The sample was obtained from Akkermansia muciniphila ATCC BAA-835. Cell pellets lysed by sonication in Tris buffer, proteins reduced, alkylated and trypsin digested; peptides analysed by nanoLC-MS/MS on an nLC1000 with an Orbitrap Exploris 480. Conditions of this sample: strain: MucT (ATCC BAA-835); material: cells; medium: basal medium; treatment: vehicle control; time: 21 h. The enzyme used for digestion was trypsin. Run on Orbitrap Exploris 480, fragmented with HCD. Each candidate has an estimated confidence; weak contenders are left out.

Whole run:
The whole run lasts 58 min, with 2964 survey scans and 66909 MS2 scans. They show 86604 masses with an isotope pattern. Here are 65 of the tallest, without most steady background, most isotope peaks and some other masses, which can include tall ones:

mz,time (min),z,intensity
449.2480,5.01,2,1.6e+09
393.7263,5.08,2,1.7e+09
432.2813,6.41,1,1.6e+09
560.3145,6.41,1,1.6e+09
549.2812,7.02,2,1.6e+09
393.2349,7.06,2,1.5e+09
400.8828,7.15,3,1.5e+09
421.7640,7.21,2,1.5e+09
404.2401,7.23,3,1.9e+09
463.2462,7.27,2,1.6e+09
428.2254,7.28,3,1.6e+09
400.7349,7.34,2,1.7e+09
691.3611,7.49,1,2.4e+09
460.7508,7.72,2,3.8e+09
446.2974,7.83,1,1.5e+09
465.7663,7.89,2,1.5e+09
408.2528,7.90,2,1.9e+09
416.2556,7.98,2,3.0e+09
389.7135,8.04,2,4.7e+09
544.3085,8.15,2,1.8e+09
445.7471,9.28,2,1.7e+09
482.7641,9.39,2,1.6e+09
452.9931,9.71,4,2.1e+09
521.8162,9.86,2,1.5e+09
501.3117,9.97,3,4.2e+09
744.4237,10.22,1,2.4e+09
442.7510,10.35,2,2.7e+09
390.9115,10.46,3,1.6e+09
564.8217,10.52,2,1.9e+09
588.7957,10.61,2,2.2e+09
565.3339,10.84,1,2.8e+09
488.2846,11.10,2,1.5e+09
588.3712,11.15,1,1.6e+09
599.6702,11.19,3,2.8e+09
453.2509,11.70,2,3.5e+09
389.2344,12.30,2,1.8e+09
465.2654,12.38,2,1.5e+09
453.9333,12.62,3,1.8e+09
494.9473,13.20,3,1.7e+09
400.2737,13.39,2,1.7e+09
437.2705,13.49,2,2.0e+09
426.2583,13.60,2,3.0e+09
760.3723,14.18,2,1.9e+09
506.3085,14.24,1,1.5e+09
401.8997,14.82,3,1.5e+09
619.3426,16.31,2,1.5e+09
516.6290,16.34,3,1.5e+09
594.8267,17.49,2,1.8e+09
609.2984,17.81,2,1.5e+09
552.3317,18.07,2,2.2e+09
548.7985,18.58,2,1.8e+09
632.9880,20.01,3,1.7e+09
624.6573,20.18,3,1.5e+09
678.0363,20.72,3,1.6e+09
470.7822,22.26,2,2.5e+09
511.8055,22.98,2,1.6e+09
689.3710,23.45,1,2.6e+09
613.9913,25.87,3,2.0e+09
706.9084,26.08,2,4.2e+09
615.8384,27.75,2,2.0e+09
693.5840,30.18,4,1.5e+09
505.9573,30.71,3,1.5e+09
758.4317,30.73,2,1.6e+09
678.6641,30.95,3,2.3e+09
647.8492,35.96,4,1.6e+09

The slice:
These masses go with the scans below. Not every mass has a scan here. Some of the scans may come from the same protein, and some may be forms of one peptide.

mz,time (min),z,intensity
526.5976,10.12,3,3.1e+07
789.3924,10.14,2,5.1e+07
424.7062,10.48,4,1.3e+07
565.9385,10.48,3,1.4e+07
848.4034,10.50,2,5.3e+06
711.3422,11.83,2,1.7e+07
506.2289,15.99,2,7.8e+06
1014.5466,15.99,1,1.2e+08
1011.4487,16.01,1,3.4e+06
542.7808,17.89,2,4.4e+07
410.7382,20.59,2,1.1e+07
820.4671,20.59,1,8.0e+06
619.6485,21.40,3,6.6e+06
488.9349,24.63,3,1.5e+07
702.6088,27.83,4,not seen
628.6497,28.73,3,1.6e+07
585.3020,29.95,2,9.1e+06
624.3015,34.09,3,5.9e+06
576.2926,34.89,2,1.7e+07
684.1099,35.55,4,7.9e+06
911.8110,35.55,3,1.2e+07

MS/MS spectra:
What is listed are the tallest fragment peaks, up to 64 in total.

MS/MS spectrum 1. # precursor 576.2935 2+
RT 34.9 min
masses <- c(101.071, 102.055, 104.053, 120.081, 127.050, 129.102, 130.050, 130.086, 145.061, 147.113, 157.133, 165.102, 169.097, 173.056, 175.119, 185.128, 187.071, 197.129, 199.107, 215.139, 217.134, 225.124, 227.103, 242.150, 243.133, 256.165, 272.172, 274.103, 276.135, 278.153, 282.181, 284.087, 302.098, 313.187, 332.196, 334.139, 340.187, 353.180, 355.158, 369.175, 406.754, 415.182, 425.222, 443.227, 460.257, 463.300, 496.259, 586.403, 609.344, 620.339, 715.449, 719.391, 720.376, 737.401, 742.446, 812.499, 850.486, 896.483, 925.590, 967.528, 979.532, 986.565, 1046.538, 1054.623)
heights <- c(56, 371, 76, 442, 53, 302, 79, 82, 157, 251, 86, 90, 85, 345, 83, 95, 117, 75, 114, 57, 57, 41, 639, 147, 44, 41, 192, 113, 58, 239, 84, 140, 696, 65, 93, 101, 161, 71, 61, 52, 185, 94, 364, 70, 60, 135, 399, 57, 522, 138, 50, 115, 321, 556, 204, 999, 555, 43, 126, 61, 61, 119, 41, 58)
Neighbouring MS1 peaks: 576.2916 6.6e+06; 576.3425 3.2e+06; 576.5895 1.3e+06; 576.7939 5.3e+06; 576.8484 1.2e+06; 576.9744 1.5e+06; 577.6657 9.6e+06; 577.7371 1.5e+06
Matches:
- DGELQLAFMK (confidence 99%)
Protein: Putative lipoprotein (Amuc_2001, B2UP41)
Interpreted peaks:
101.071: immonium Q
102.055: immonium E
104.053: immonium M
120.081: immonium F
129.102: y1-H2O
130.086: y1-NH3
145.061: a2
147.113: y1
157.133: LA-CO internal
173.056: b2
185.128: LA internal
187.071: GE internal
215.139: EL-CO internal
225.124: EL-H2O internal
242.150: LQ internal
243.133: EL internal
274.103: a3
278.153: y2
284.087: b3-H2O
302.098: b3
313.187: QLA internal
332.196: LAF internal
415.182: b4
425.222: y3
460.257: QLAF internal
496.259: y4
609.344: y5
720.376: y6-NH3
737.401: y6
850.486: y7
979.532: y8

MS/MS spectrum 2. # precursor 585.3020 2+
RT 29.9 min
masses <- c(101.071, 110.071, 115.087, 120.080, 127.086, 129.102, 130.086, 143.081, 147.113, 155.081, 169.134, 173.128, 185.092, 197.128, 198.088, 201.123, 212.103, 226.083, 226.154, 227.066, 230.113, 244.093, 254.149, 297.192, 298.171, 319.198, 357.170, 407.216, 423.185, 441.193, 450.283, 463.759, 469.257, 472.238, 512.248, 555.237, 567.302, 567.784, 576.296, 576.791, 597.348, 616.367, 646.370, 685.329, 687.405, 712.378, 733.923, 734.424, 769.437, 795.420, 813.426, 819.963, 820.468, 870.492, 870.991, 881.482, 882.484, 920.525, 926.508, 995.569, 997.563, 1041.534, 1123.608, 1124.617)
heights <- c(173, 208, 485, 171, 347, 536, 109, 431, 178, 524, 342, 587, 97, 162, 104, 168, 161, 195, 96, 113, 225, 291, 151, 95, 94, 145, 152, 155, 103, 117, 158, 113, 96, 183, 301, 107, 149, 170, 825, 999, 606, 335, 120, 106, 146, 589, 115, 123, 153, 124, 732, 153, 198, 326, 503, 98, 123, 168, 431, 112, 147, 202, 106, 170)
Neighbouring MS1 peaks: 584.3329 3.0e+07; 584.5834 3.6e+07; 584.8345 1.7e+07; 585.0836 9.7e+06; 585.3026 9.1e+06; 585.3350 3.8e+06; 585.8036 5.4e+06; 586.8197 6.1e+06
Matches:
- QDLTDFFRK (confidence 99%)
Protein: Putative lipoprotein (Amuc_2001, B2UP41)
Interpreted peaks:
101.071: a1
120.080: immonium F
129.102: y1-H2O
130.086: y1-NH3
147.113: y1
226.083: b2-H2O
227.066: b2-NH3
244.093: b2
407.216: y6++
441.193: b4-NH3
450.283: y3
463.759: y7++
512.248: b8++
555.237: b5-H2O
576.296: parent-H2O++
576.791: parent-NH3++
597.348: y4
712.378: y5
795.420: y6-H2O
813.426: y6
926.508: y7
1041.534: y8
Another precursor seems to contribute: AASIGPVTTATLKELGHAPSITAK, 4+, precursor 584.33. Ions: b2 143.081, b3 230.113, y3 319.198, y6 616.367, y7 687.405, y9 881.482, y11 1123.608

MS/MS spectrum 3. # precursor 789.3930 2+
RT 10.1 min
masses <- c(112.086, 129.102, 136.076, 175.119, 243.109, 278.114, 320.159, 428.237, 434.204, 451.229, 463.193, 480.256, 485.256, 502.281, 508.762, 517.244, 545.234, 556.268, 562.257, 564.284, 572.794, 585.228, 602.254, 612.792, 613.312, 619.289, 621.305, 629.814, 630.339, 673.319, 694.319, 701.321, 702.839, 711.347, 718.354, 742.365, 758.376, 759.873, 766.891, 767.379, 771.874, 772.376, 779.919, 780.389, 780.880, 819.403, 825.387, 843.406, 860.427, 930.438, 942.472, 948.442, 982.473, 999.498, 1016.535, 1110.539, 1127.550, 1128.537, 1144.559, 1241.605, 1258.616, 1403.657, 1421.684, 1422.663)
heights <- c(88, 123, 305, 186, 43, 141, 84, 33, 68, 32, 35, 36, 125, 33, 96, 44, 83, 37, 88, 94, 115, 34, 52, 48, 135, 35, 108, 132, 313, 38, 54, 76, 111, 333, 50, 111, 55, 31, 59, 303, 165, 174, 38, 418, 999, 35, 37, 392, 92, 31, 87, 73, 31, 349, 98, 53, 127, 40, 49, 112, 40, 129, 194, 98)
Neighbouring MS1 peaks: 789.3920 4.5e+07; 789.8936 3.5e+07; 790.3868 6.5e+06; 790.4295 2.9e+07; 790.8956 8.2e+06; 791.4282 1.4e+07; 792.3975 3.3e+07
Matches:
- GVYNQGVTEQGNRR (confidence 99%)
Protein: Putative lipoprotein (Amuc_2001, B2UP41)
Interpreted peaks:
112.086: immonium R-NH3
129.102: a2
136.076: immonium Y
175.119: y1
243.109: NQ internal
278.114: YN internal
320.159: b3
428.237: y3-NH3
434.204: b4
463.193: YNQG internal
480.256: y8++
485.256: y4-NH3
502.281: y4
508.762: y9++
545.234: b5-NH3
562.257: b5
564.284: y10-NH3++
572.794: y10++
602.254: b6-NH3
613.312: y5-NH3
619.289: b6
621.305: y11-NH3++
629.814: y11++
630.339: y5
701.321: b7-NH3
702.839: y12-NH3++
711.347: y12++
718.354: b7
742.365: y6-NH3
780.389: parent-H2O++
780.880: parent-NH3++
819.403: b8
843.406: y7-NH3
860.427: y7
930.438: b9-H2O
942.472: y8-NH3
948.442: b9
999.498: y9-NH3
1016.535: y9
1127.550: y10-NH3
1241.605: y11-NH3
1258.616: y11
1403.657: b13
1421.684: y12

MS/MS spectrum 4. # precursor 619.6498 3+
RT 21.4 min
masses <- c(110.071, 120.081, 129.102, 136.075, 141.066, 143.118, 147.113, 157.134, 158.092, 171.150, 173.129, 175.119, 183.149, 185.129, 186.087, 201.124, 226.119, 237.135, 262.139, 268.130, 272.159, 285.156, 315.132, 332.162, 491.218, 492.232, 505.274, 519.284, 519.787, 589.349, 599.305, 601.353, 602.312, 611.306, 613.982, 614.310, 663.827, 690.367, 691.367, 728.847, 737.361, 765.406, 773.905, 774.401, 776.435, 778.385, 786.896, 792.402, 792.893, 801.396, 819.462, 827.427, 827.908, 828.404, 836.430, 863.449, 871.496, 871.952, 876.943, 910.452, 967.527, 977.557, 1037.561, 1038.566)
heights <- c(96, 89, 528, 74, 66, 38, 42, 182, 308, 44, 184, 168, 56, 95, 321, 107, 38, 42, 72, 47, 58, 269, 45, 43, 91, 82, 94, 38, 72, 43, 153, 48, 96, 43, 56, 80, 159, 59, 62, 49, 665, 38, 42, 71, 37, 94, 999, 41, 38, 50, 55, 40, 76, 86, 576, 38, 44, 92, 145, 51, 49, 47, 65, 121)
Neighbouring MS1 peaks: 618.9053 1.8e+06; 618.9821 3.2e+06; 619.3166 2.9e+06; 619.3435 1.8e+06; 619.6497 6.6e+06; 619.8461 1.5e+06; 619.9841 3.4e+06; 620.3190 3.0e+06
Matches:
- NAVVFETYKDREMVR (confidence 99%)
Protein: Putative lipoprotein (Amuc_2001, B2UP41)
Interpreted peaks:
120.081: immonium F
136.075: immonium Y
158.092: a2
175.119: y1
186.087: b2
268.130: b3-NH3
285.156: b3
599.305: y9++
663.827: y10++
690.367: y5
728.847: y11-NH3++
737.361: y11++
778.385: y12-NH3++
786.896: y12++
827.427: y13-H2O++
836.430: y13++
871.952: y14++

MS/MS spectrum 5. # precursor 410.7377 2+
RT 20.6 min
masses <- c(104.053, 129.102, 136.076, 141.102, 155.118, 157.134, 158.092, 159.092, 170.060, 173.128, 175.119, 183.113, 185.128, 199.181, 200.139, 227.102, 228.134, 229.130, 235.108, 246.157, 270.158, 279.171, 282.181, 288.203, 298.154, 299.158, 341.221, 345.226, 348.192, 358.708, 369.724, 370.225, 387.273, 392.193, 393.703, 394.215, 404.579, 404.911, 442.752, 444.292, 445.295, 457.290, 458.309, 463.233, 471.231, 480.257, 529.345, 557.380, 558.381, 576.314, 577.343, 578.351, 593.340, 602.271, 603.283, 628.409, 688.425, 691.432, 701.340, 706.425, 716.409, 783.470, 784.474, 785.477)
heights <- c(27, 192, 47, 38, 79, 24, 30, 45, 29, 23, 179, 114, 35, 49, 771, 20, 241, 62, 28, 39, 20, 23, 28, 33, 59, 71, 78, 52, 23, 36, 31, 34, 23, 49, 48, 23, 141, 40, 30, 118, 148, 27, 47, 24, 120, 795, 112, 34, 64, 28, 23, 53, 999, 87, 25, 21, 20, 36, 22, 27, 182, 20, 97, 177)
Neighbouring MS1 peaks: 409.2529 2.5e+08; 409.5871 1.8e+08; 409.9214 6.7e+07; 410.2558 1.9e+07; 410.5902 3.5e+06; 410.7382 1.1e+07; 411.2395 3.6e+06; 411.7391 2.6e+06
Matches:
- NLIAYAR (confidence 99%)
Protein: Putative lipoprotein (Amuc_2001, B2UP41)
Interpreted peaks:
136.076: immonium Y
157.134: IA-CO internal
158.092: y1-NH3
175.119: y1
185.128: IA internal
200.139: a2
228.134: b2
229.130: y2-NH3
235.108: AY internal
246.157: y2
341.221: b3
348.192: IAY internal
392.193: y3-NH3
463.233: y4-NH3
480.257: y4
576.314: y5-NH3
593.340: y5
706.425: y6
Another precursor seems to contribute: KWKPELGVIR, 3+, precursor 409.25. Ions: y2 288.203, y3 387.273, y4 444.292, y5 557.380, y7 783.470

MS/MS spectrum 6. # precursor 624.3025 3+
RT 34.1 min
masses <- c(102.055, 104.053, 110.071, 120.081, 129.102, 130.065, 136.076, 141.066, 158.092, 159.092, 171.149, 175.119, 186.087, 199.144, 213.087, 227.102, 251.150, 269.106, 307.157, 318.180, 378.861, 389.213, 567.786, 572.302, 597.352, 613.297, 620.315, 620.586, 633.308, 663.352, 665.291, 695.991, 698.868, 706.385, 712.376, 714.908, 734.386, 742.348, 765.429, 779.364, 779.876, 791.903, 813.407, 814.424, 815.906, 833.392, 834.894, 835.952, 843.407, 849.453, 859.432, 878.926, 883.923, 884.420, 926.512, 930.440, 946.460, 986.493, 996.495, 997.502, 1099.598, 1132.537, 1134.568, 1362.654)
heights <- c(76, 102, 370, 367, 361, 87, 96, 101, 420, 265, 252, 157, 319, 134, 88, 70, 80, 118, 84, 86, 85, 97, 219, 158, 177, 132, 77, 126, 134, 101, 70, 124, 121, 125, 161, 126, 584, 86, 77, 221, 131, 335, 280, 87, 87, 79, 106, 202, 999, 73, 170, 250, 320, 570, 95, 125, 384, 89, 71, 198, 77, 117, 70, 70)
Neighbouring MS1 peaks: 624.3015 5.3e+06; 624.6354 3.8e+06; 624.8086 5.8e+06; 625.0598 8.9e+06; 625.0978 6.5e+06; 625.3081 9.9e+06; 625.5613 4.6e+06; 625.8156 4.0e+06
Compared with scan 2, this peptide measures about 701.30 Da heavier. The peaks in common include that scan's y4, y5 and y7.
Matches:
- NACDAARQDLTDFFRK (confidence 99%)
Protein: Putative lipoprotein (Amuc_2001, B2UP41)
Interpreted peaks:
120.081: immonium F
129.102: y1-H2O
158.092: a2
186.087: b2
597.352: y4
663.352: y10++
698.868: y11++
712.376: y5
734.386: y12++
791.903: y13++
834.894: y14-NH3++
843.407: y14++
878.926: y15++
926.512: y7
Another precursor seems to contribute: TLREYAPDWVMHLAAESHVDR, 4+, precursor 624.81. Ions: y1 175.119, y3 389.213, y6 742.348, y8 884.420, b8 946.460, y9 997.502, b9 1132.537, y10 1134.568, b11 1362.654

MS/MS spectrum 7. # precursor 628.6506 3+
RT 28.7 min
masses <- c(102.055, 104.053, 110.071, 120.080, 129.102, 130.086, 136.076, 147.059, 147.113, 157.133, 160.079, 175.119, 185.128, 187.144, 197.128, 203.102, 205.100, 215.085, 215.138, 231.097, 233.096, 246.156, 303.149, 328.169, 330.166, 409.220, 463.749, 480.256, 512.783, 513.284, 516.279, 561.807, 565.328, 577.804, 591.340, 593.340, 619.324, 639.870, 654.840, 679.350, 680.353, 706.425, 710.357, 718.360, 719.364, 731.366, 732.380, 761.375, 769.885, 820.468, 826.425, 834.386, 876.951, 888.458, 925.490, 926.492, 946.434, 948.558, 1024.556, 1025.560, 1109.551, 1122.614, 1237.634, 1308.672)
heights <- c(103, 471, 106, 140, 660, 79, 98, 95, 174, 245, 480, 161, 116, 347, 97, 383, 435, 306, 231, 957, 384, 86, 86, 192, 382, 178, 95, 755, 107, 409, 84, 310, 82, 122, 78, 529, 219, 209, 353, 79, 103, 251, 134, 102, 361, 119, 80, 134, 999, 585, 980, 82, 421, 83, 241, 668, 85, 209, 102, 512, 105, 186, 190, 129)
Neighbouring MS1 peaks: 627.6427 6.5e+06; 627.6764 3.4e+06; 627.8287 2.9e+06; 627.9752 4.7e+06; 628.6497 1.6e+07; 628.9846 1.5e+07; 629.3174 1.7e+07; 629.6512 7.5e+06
Against scan 5, the neutral mass is about 1063.47 Da heavier. The peaks in common include that scan's y1, y2, y4, y5 and y6.
Matches:
- MTITEADC(pam)KNLIAYAR (confidence 90%)
Protein: Putative lipoprotein (Amuc_2001, B2UP41)
Interpreted peaks:
102.055: immonium E
104.053: immonium M
136.076: immonium Y
157.133: IA-CO internal
175.119: y1
185.128: IA internal
187.144: TI-CO internal
197.128: TI-H2O internal
203.102: TE-CO internal
205.100: a2
215.085: b2-H2O
215.138: TI internal
231.097: TE internal
233.096: b2
246.156: y2
303.149: C(pam)K internal
328.169: b3-H2O
409.220: y3
480.256: y4
561.807: y9++
593.340: y5
619.324: y10++
654.840: y11++
706.425: y6
710.357: y12-H2O++
719.364: y12++
761.375: y13-NH3++
769.885: y13++
820.468: y7
826.425: y14++
876.951: y15++
948.558: y8
1122.614: y9
1237.634: y10
1308.672: y11

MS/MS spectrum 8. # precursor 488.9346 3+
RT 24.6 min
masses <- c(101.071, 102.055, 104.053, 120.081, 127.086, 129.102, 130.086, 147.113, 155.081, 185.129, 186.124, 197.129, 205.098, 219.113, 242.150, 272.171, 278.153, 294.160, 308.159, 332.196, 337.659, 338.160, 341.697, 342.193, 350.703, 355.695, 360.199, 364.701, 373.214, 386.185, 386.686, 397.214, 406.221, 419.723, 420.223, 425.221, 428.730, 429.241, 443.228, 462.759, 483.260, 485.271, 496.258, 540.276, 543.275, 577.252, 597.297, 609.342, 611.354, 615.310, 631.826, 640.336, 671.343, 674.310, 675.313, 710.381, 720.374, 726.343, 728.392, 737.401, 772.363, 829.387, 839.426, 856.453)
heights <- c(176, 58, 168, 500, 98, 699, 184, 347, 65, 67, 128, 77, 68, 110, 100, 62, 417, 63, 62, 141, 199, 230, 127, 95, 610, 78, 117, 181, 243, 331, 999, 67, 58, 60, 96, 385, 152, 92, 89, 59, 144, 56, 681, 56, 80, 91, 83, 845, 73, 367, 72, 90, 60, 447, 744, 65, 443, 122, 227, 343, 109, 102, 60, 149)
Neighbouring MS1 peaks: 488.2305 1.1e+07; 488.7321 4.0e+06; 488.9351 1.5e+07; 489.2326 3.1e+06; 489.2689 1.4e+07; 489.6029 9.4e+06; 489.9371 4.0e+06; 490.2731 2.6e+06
Compared with scan 1, the neutral mass is about 313.21 Da heavier. Shared peaks include scan 1's y1, y2, y3, y4, y5 and y6. Moved by the same mass: scan 1's b3 to 615.310 (b6 here), b4 to 728.392 (b7 here).
Matches:
- GKKDGELQLAFMK (confidence 99%)
Protein: Putative lipoprotein (Amuc_2001, B2UP41)
Interpreted peaks:
101.071: immonium Q
102.055: immonium E
104.053: immonium M
120.081: immonium F
129.102: y1-H2O
130.086: y1-NH3
147.113: y1
185.129: LA internal
186.124: b2
219.113: AF internal
242.150: LQ internal
278.153: y2
308.159: b6++
332.196: LAF internal
355.695: b7-H2O++
364.701: b7++
419.723: b8-H2O++
425.221: y3
428.730: b8++
429.241: b4
483.260: parent-NH3+++
485.271: b9++
496.258: y4
597.297: b6-H2O
609.342: y5
615.310: b6
631.826: y11-NH3++
640.336: y11++
710.381: b7-H2O
720.374: y6-NH3
728.392: b7
737.401: y6
839.426: b8-NH3
856.453: b8

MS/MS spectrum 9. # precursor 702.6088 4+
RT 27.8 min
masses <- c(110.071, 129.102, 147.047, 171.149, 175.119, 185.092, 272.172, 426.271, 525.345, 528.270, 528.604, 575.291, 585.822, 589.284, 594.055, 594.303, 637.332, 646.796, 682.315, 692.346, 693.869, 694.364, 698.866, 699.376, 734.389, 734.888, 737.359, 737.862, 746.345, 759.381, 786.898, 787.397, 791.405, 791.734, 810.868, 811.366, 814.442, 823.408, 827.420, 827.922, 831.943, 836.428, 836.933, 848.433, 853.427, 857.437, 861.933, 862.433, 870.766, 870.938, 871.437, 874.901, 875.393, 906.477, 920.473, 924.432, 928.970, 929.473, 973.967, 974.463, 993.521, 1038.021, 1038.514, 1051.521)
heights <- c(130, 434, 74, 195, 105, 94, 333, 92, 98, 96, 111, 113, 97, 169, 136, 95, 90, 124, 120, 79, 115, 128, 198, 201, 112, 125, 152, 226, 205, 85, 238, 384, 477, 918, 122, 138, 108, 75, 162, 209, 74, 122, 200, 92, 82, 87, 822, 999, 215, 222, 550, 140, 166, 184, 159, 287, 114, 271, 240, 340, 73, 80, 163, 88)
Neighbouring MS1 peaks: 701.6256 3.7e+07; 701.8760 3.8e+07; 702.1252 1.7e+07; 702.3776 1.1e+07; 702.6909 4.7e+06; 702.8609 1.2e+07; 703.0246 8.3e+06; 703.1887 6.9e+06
Against scan 4, this peptide measures about 950.48 Da heavier. Shared peaks include that scan's y1, y11++, y12++ and y13++.
Matches:
- VVSHDVWKNAVVFETYKDREMVR (confidence 90%)
Protein: Putative lipoprotein (Amuc_2001, B2UP41)
Interpreted peaks:
110.071: immonium H
171.149: a2
175.119: y1
637.332: b6
737.359: y11++
737.862: y11++ iso1
786.898: y12++
787.397: y12++ iso1
823.408: b7
827.420: y13-H2O++
827.922: y13-NH3++
836.428: y13++
836.933: y13++ iso1
928.970: y15++

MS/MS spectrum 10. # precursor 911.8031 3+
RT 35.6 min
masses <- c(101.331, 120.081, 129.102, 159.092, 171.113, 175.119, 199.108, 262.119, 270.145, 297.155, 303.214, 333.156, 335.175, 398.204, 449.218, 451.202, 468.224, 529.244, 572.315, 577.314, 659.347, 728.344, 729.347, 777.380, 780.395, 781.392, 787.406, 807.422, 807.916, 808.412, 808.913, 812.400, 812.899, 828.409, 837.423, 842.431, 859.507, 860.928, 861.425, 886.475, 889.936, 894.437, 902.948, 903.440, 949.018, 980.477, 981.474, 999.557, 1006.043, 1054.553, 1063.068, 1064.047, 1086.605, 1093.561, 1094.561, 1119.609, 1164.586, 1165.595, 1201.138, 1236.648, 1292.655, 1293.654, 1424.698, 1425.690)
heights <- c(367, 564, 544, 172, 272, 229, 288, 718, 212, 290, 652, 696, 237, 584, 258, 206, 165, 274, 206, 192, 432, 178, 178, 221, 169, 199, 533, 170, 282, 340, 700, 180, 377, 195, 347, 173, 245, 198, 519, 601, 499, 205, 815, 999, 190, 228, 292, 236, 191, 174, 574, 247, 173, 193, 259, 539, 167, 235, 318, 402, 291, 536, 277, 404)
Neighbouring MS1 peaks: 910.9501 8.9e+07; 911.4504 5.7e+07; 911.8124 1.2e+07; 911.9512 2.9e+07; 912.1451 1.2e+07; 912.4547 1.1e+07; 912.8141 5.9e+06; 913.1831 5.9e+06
Matches:
- FNAYLNNGILKGENWLVQSGPDKR (confidence 90%)
Protein: Putative lipoprotein (Amuc_2001, B2UP41)
Interpreted peaks:
120.081: immonium F
159.092: immonium W
175.119: y1
262.119: b2
303.214: y2
333.156: b3
572.315: y5
659.347: y6
787.406: y7
807.422: y14++
886.475: y8
949.018: y17++
999.557: y9
1006.043: y18++
1054.553: y19-NH3++
1063.068: y19++
1119.609: y20++
1201.138: y21++
1236.648: y22++
Another precursor seems to contribute: TPAQMGAALAEAMKNKGM, 2+, precursor 910.45. Ions: b2 199.108, b3 270.145, y3 335.175, b4 398.204, y4 449.218, b5 529.244, y5 577.314, b8 728.344

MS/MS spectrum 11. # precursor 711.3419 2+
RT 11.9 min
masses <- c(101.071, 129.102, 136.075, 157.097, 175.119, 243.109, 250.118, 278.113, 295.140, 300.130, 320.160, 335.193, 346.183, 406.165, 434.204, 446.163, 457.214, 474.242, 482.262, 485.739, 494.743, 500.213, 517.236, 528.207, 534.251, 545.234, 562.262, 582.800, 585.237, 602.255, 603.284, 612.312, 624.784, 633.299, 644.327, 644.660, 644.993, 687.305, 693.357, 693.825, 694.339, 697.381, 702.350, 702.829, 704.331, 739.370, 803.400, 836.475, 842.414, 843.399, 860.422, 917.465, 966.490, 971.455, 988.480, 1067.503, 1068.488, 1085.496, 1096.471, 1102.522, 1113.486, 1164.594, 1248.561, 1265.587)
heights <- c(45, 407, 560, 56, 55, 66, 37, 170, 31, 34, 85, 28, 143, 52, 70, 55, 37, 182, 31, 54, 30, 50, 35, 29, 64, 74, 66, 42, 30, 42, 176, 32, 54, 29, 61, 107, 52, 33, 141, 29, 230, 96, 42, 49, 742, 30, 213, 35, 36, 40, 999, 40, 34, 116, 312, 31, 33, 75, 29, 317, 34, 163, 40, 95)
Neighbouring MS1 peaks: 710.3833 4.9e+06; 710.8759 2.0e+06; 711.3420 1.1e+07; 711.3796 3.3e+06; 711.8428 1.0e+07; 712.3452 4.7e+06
Relative to scan 3, the neutral mass is about 156.10 Da lighter. Shared peaks include scan 3's b3, b4, b5 and y1. Moved by the same mass, divided by the ion's charge: scan 3's y4 to 346.183 (y3 here), y5 to 474.242 (y4 here), y7 to 704.331 (y6 here), y9 to 860.422 (y8 here), y10++ to 494.743 (y9++ here).
Matches:
- GVYNQGVTEQGNR (confidence 99%)
Protein: Putative lipoprotein (Amuc_2001, B2UP41)
Interpreted peaks:
101.071: immonium Q
129.102: a2
136.075: immonium Y
157.097: b2
175.119: y1
243.109: NQ internal
250.118: YN-CO internal
278.113: YN internal
300.130: NQG internal
320.160: b3
346.183: y3
434.204: b4
457.214: y4-NH3
474.242: y4
485.739: y9-H2O++
494.743: y9++
545.234: b5-NH3
562.262: b5
602.255: b6-NH3
603.284: y5
624.784: y11-NH3++
633.299: y11++
687.305: y6-NH3
702.829: parent-NH3++
704.331: y6
803.400: y7
842.414: y8-H2O
843.399: y8-NH3
860.422: y8
971.455: y9-NH3
988.480: y9
1085.496: y10-NH3
1102.522: y10
1248.561: y11-NH3
1265.587: y11

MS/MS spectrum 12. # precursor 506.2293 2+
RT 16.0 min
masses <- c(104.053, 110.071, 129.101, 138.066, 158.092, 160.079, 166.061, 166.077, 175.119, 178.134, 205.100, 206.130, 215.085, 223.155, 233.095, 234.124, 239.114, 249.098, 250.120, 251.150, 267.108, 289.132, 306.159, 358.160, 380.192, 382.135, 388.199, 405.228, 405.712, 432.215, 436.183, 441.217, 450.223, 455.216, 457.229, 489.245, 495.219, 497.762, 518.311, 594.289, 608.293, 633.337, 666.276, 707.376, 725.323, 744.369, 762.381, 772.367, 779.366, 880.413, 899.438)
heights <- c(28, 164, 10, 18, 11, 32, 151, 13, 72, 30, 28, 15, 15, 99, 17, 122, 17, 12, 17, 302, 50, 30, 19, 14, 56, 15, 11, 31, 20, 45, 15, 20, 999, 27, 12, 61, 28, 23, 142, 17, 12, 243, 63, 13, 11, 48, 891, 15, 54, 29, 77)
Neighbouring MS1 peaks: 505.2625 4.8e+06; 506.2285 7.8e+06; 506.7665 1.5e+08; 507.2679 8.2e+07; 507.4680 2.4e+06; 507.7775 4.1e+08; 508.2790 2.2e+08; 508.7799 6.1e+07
Matches:
- MTITEADCK (confidence 90%)
Protein: Putative lipoprotein (Amuc_2001, B2UP41)
Interpreted peaks:
104.053: immonium M
129.101: y1-H2O
205.100: a2
215.085: b2-H2O
233.095: b2
250.120: y2
436.183: y4
666.276: y6
779.366: y7
880.413: y8
Another precursor seems to contribute: LHEDLVMR, 2+, precursor 506.77. Ions: y1 175.119, b2 251.150, y2 306.159, b3 380.192, y3 405.228, b4 495.219, y4 518.311, y5 633.337, b6 707.376, y6 762.381, y7 899.438

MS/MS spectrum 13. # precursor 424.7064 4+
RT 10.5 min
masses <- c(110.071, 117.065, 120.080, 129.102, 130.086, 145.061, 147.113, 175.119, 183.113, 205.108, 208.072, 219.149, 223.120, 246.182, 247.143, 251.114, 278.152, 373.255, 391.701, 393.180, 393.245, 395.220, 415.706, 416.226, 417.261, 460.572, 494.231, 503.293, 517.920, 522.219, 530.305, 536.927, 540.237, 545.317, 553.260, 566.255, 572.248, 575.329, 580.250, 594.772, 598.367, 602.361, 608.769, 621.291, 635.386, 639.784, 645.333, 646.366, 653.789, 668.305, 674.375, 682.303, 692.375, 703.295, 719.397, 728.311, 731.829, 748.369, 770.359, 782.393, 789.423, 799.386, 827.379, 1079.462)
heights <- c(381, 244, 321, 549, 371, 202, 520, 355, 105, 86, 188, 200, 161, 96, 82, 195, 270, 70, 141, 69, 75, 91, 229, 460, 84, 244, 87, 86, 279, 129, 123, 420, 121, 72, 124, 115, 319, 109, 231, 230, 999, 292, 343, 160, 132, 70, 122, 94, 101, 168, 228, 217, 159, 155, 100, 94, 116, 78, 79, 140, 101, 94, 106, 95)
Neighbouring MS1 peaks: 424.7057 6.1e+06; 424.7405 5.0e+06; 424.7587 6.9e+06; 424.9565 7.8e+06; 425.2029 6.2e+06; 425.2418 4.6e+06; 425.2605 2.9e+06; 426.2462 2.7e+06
Matches:
- SGGDNRPMVHDHFVK (confidence 99%)
Protein: Putative lipoprotein (Amuc_2001, B2UP41)
Interpreted peaks:
110.071: immonium H
117.065: a2
120.080: immonium F
129.102: y1-H2O
130.086: y1-NH3
145.061: b2
147.113: y1
246.182: y2
391.701: y6++
393.245: y3
460.572: y11+++
517.920: y13+++
530.305: y4
536.927: y14+++
580.250: PMVHD internal
645.333: y5
782.393: y6

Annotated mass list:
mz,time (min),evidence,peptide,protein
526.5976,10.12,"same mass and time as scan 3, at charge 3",GVYNQGVTEQGNRR,Putative lipoprotein (B2UP41)
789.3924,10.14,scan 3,GVYNQGVTEQGNRR,Putative lipoprotein (B2UP41)
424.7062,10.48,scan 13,SGGDNRPMVHDHFVK,Putative lipoprotein (B2UP41)
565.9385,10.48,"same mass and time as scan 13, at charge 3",SGGDNRPMVHDHFVK,Putative lipoprotein (B2UP41)
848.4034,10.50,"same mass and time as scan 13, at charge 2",SGGDNRPMVHDHFVK,Putative lipoprotein (B2UP41)
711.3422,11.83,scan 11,GVYNQGVTEQGNR,Putative lipoprotein (B2UP41)
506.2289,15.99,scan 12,MTITEADCK,Putative lipoprotein (B2UP41)
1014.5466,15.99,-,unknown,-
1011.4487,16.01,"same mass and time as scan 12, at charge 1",MTITEADCK,Putative lipoprotein (B2UP41)
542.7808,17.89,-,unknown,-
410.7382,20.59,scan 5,NLIAYAR,Putative lipoprotein (B2UP41)
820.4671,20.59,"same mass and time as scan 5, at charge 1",NLIAYAR,Putative lipoprotein (B2UP41)
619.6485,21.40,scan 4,NAVVFETYKDREMVR,Putative lipoprotein (B2UP41)
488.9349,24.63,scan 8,GKKDGELQLAFMK,Putative lipoprotein (B2UP41)
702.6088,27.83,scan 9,VVSHDVWKNAVVFETYKDREMVR,Putative lipoprotein (B2UP41)
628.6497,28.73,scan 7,MTITEADC(pam)KNLIAYAR,Putative lipoprotein (B2UP41)
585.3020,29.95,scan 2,QDLTDFFRK,Putative lipoprotein (B2UP41)
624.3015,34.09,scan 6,NACDAARQDLTDFFRK,Putative lipoprotein (B2UP41)
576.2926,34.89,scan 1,DGELQLAFMK,Putative lipoprotein (B2UP41)
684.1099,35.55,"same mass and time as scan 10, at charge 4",FNAYLNNGILKGENWLVQSGPDKR,Putative lipoprotein (B2UP41)
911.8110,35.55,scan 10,FNAYLNNGILKGENWLVQSGPDKR,Putative lipoprotein (B2UP41)

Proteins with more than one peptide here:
- Scans 1, 2, 3, 4, 5, 6, 7, 8, 9, 10, 11, 12 and 13: 13 peptides of Putative lipoprotein (Amuc_2001, B2UP41). These scans cover residues 434-472, 508-536, 555-570 and 599-635 of its 679 residues.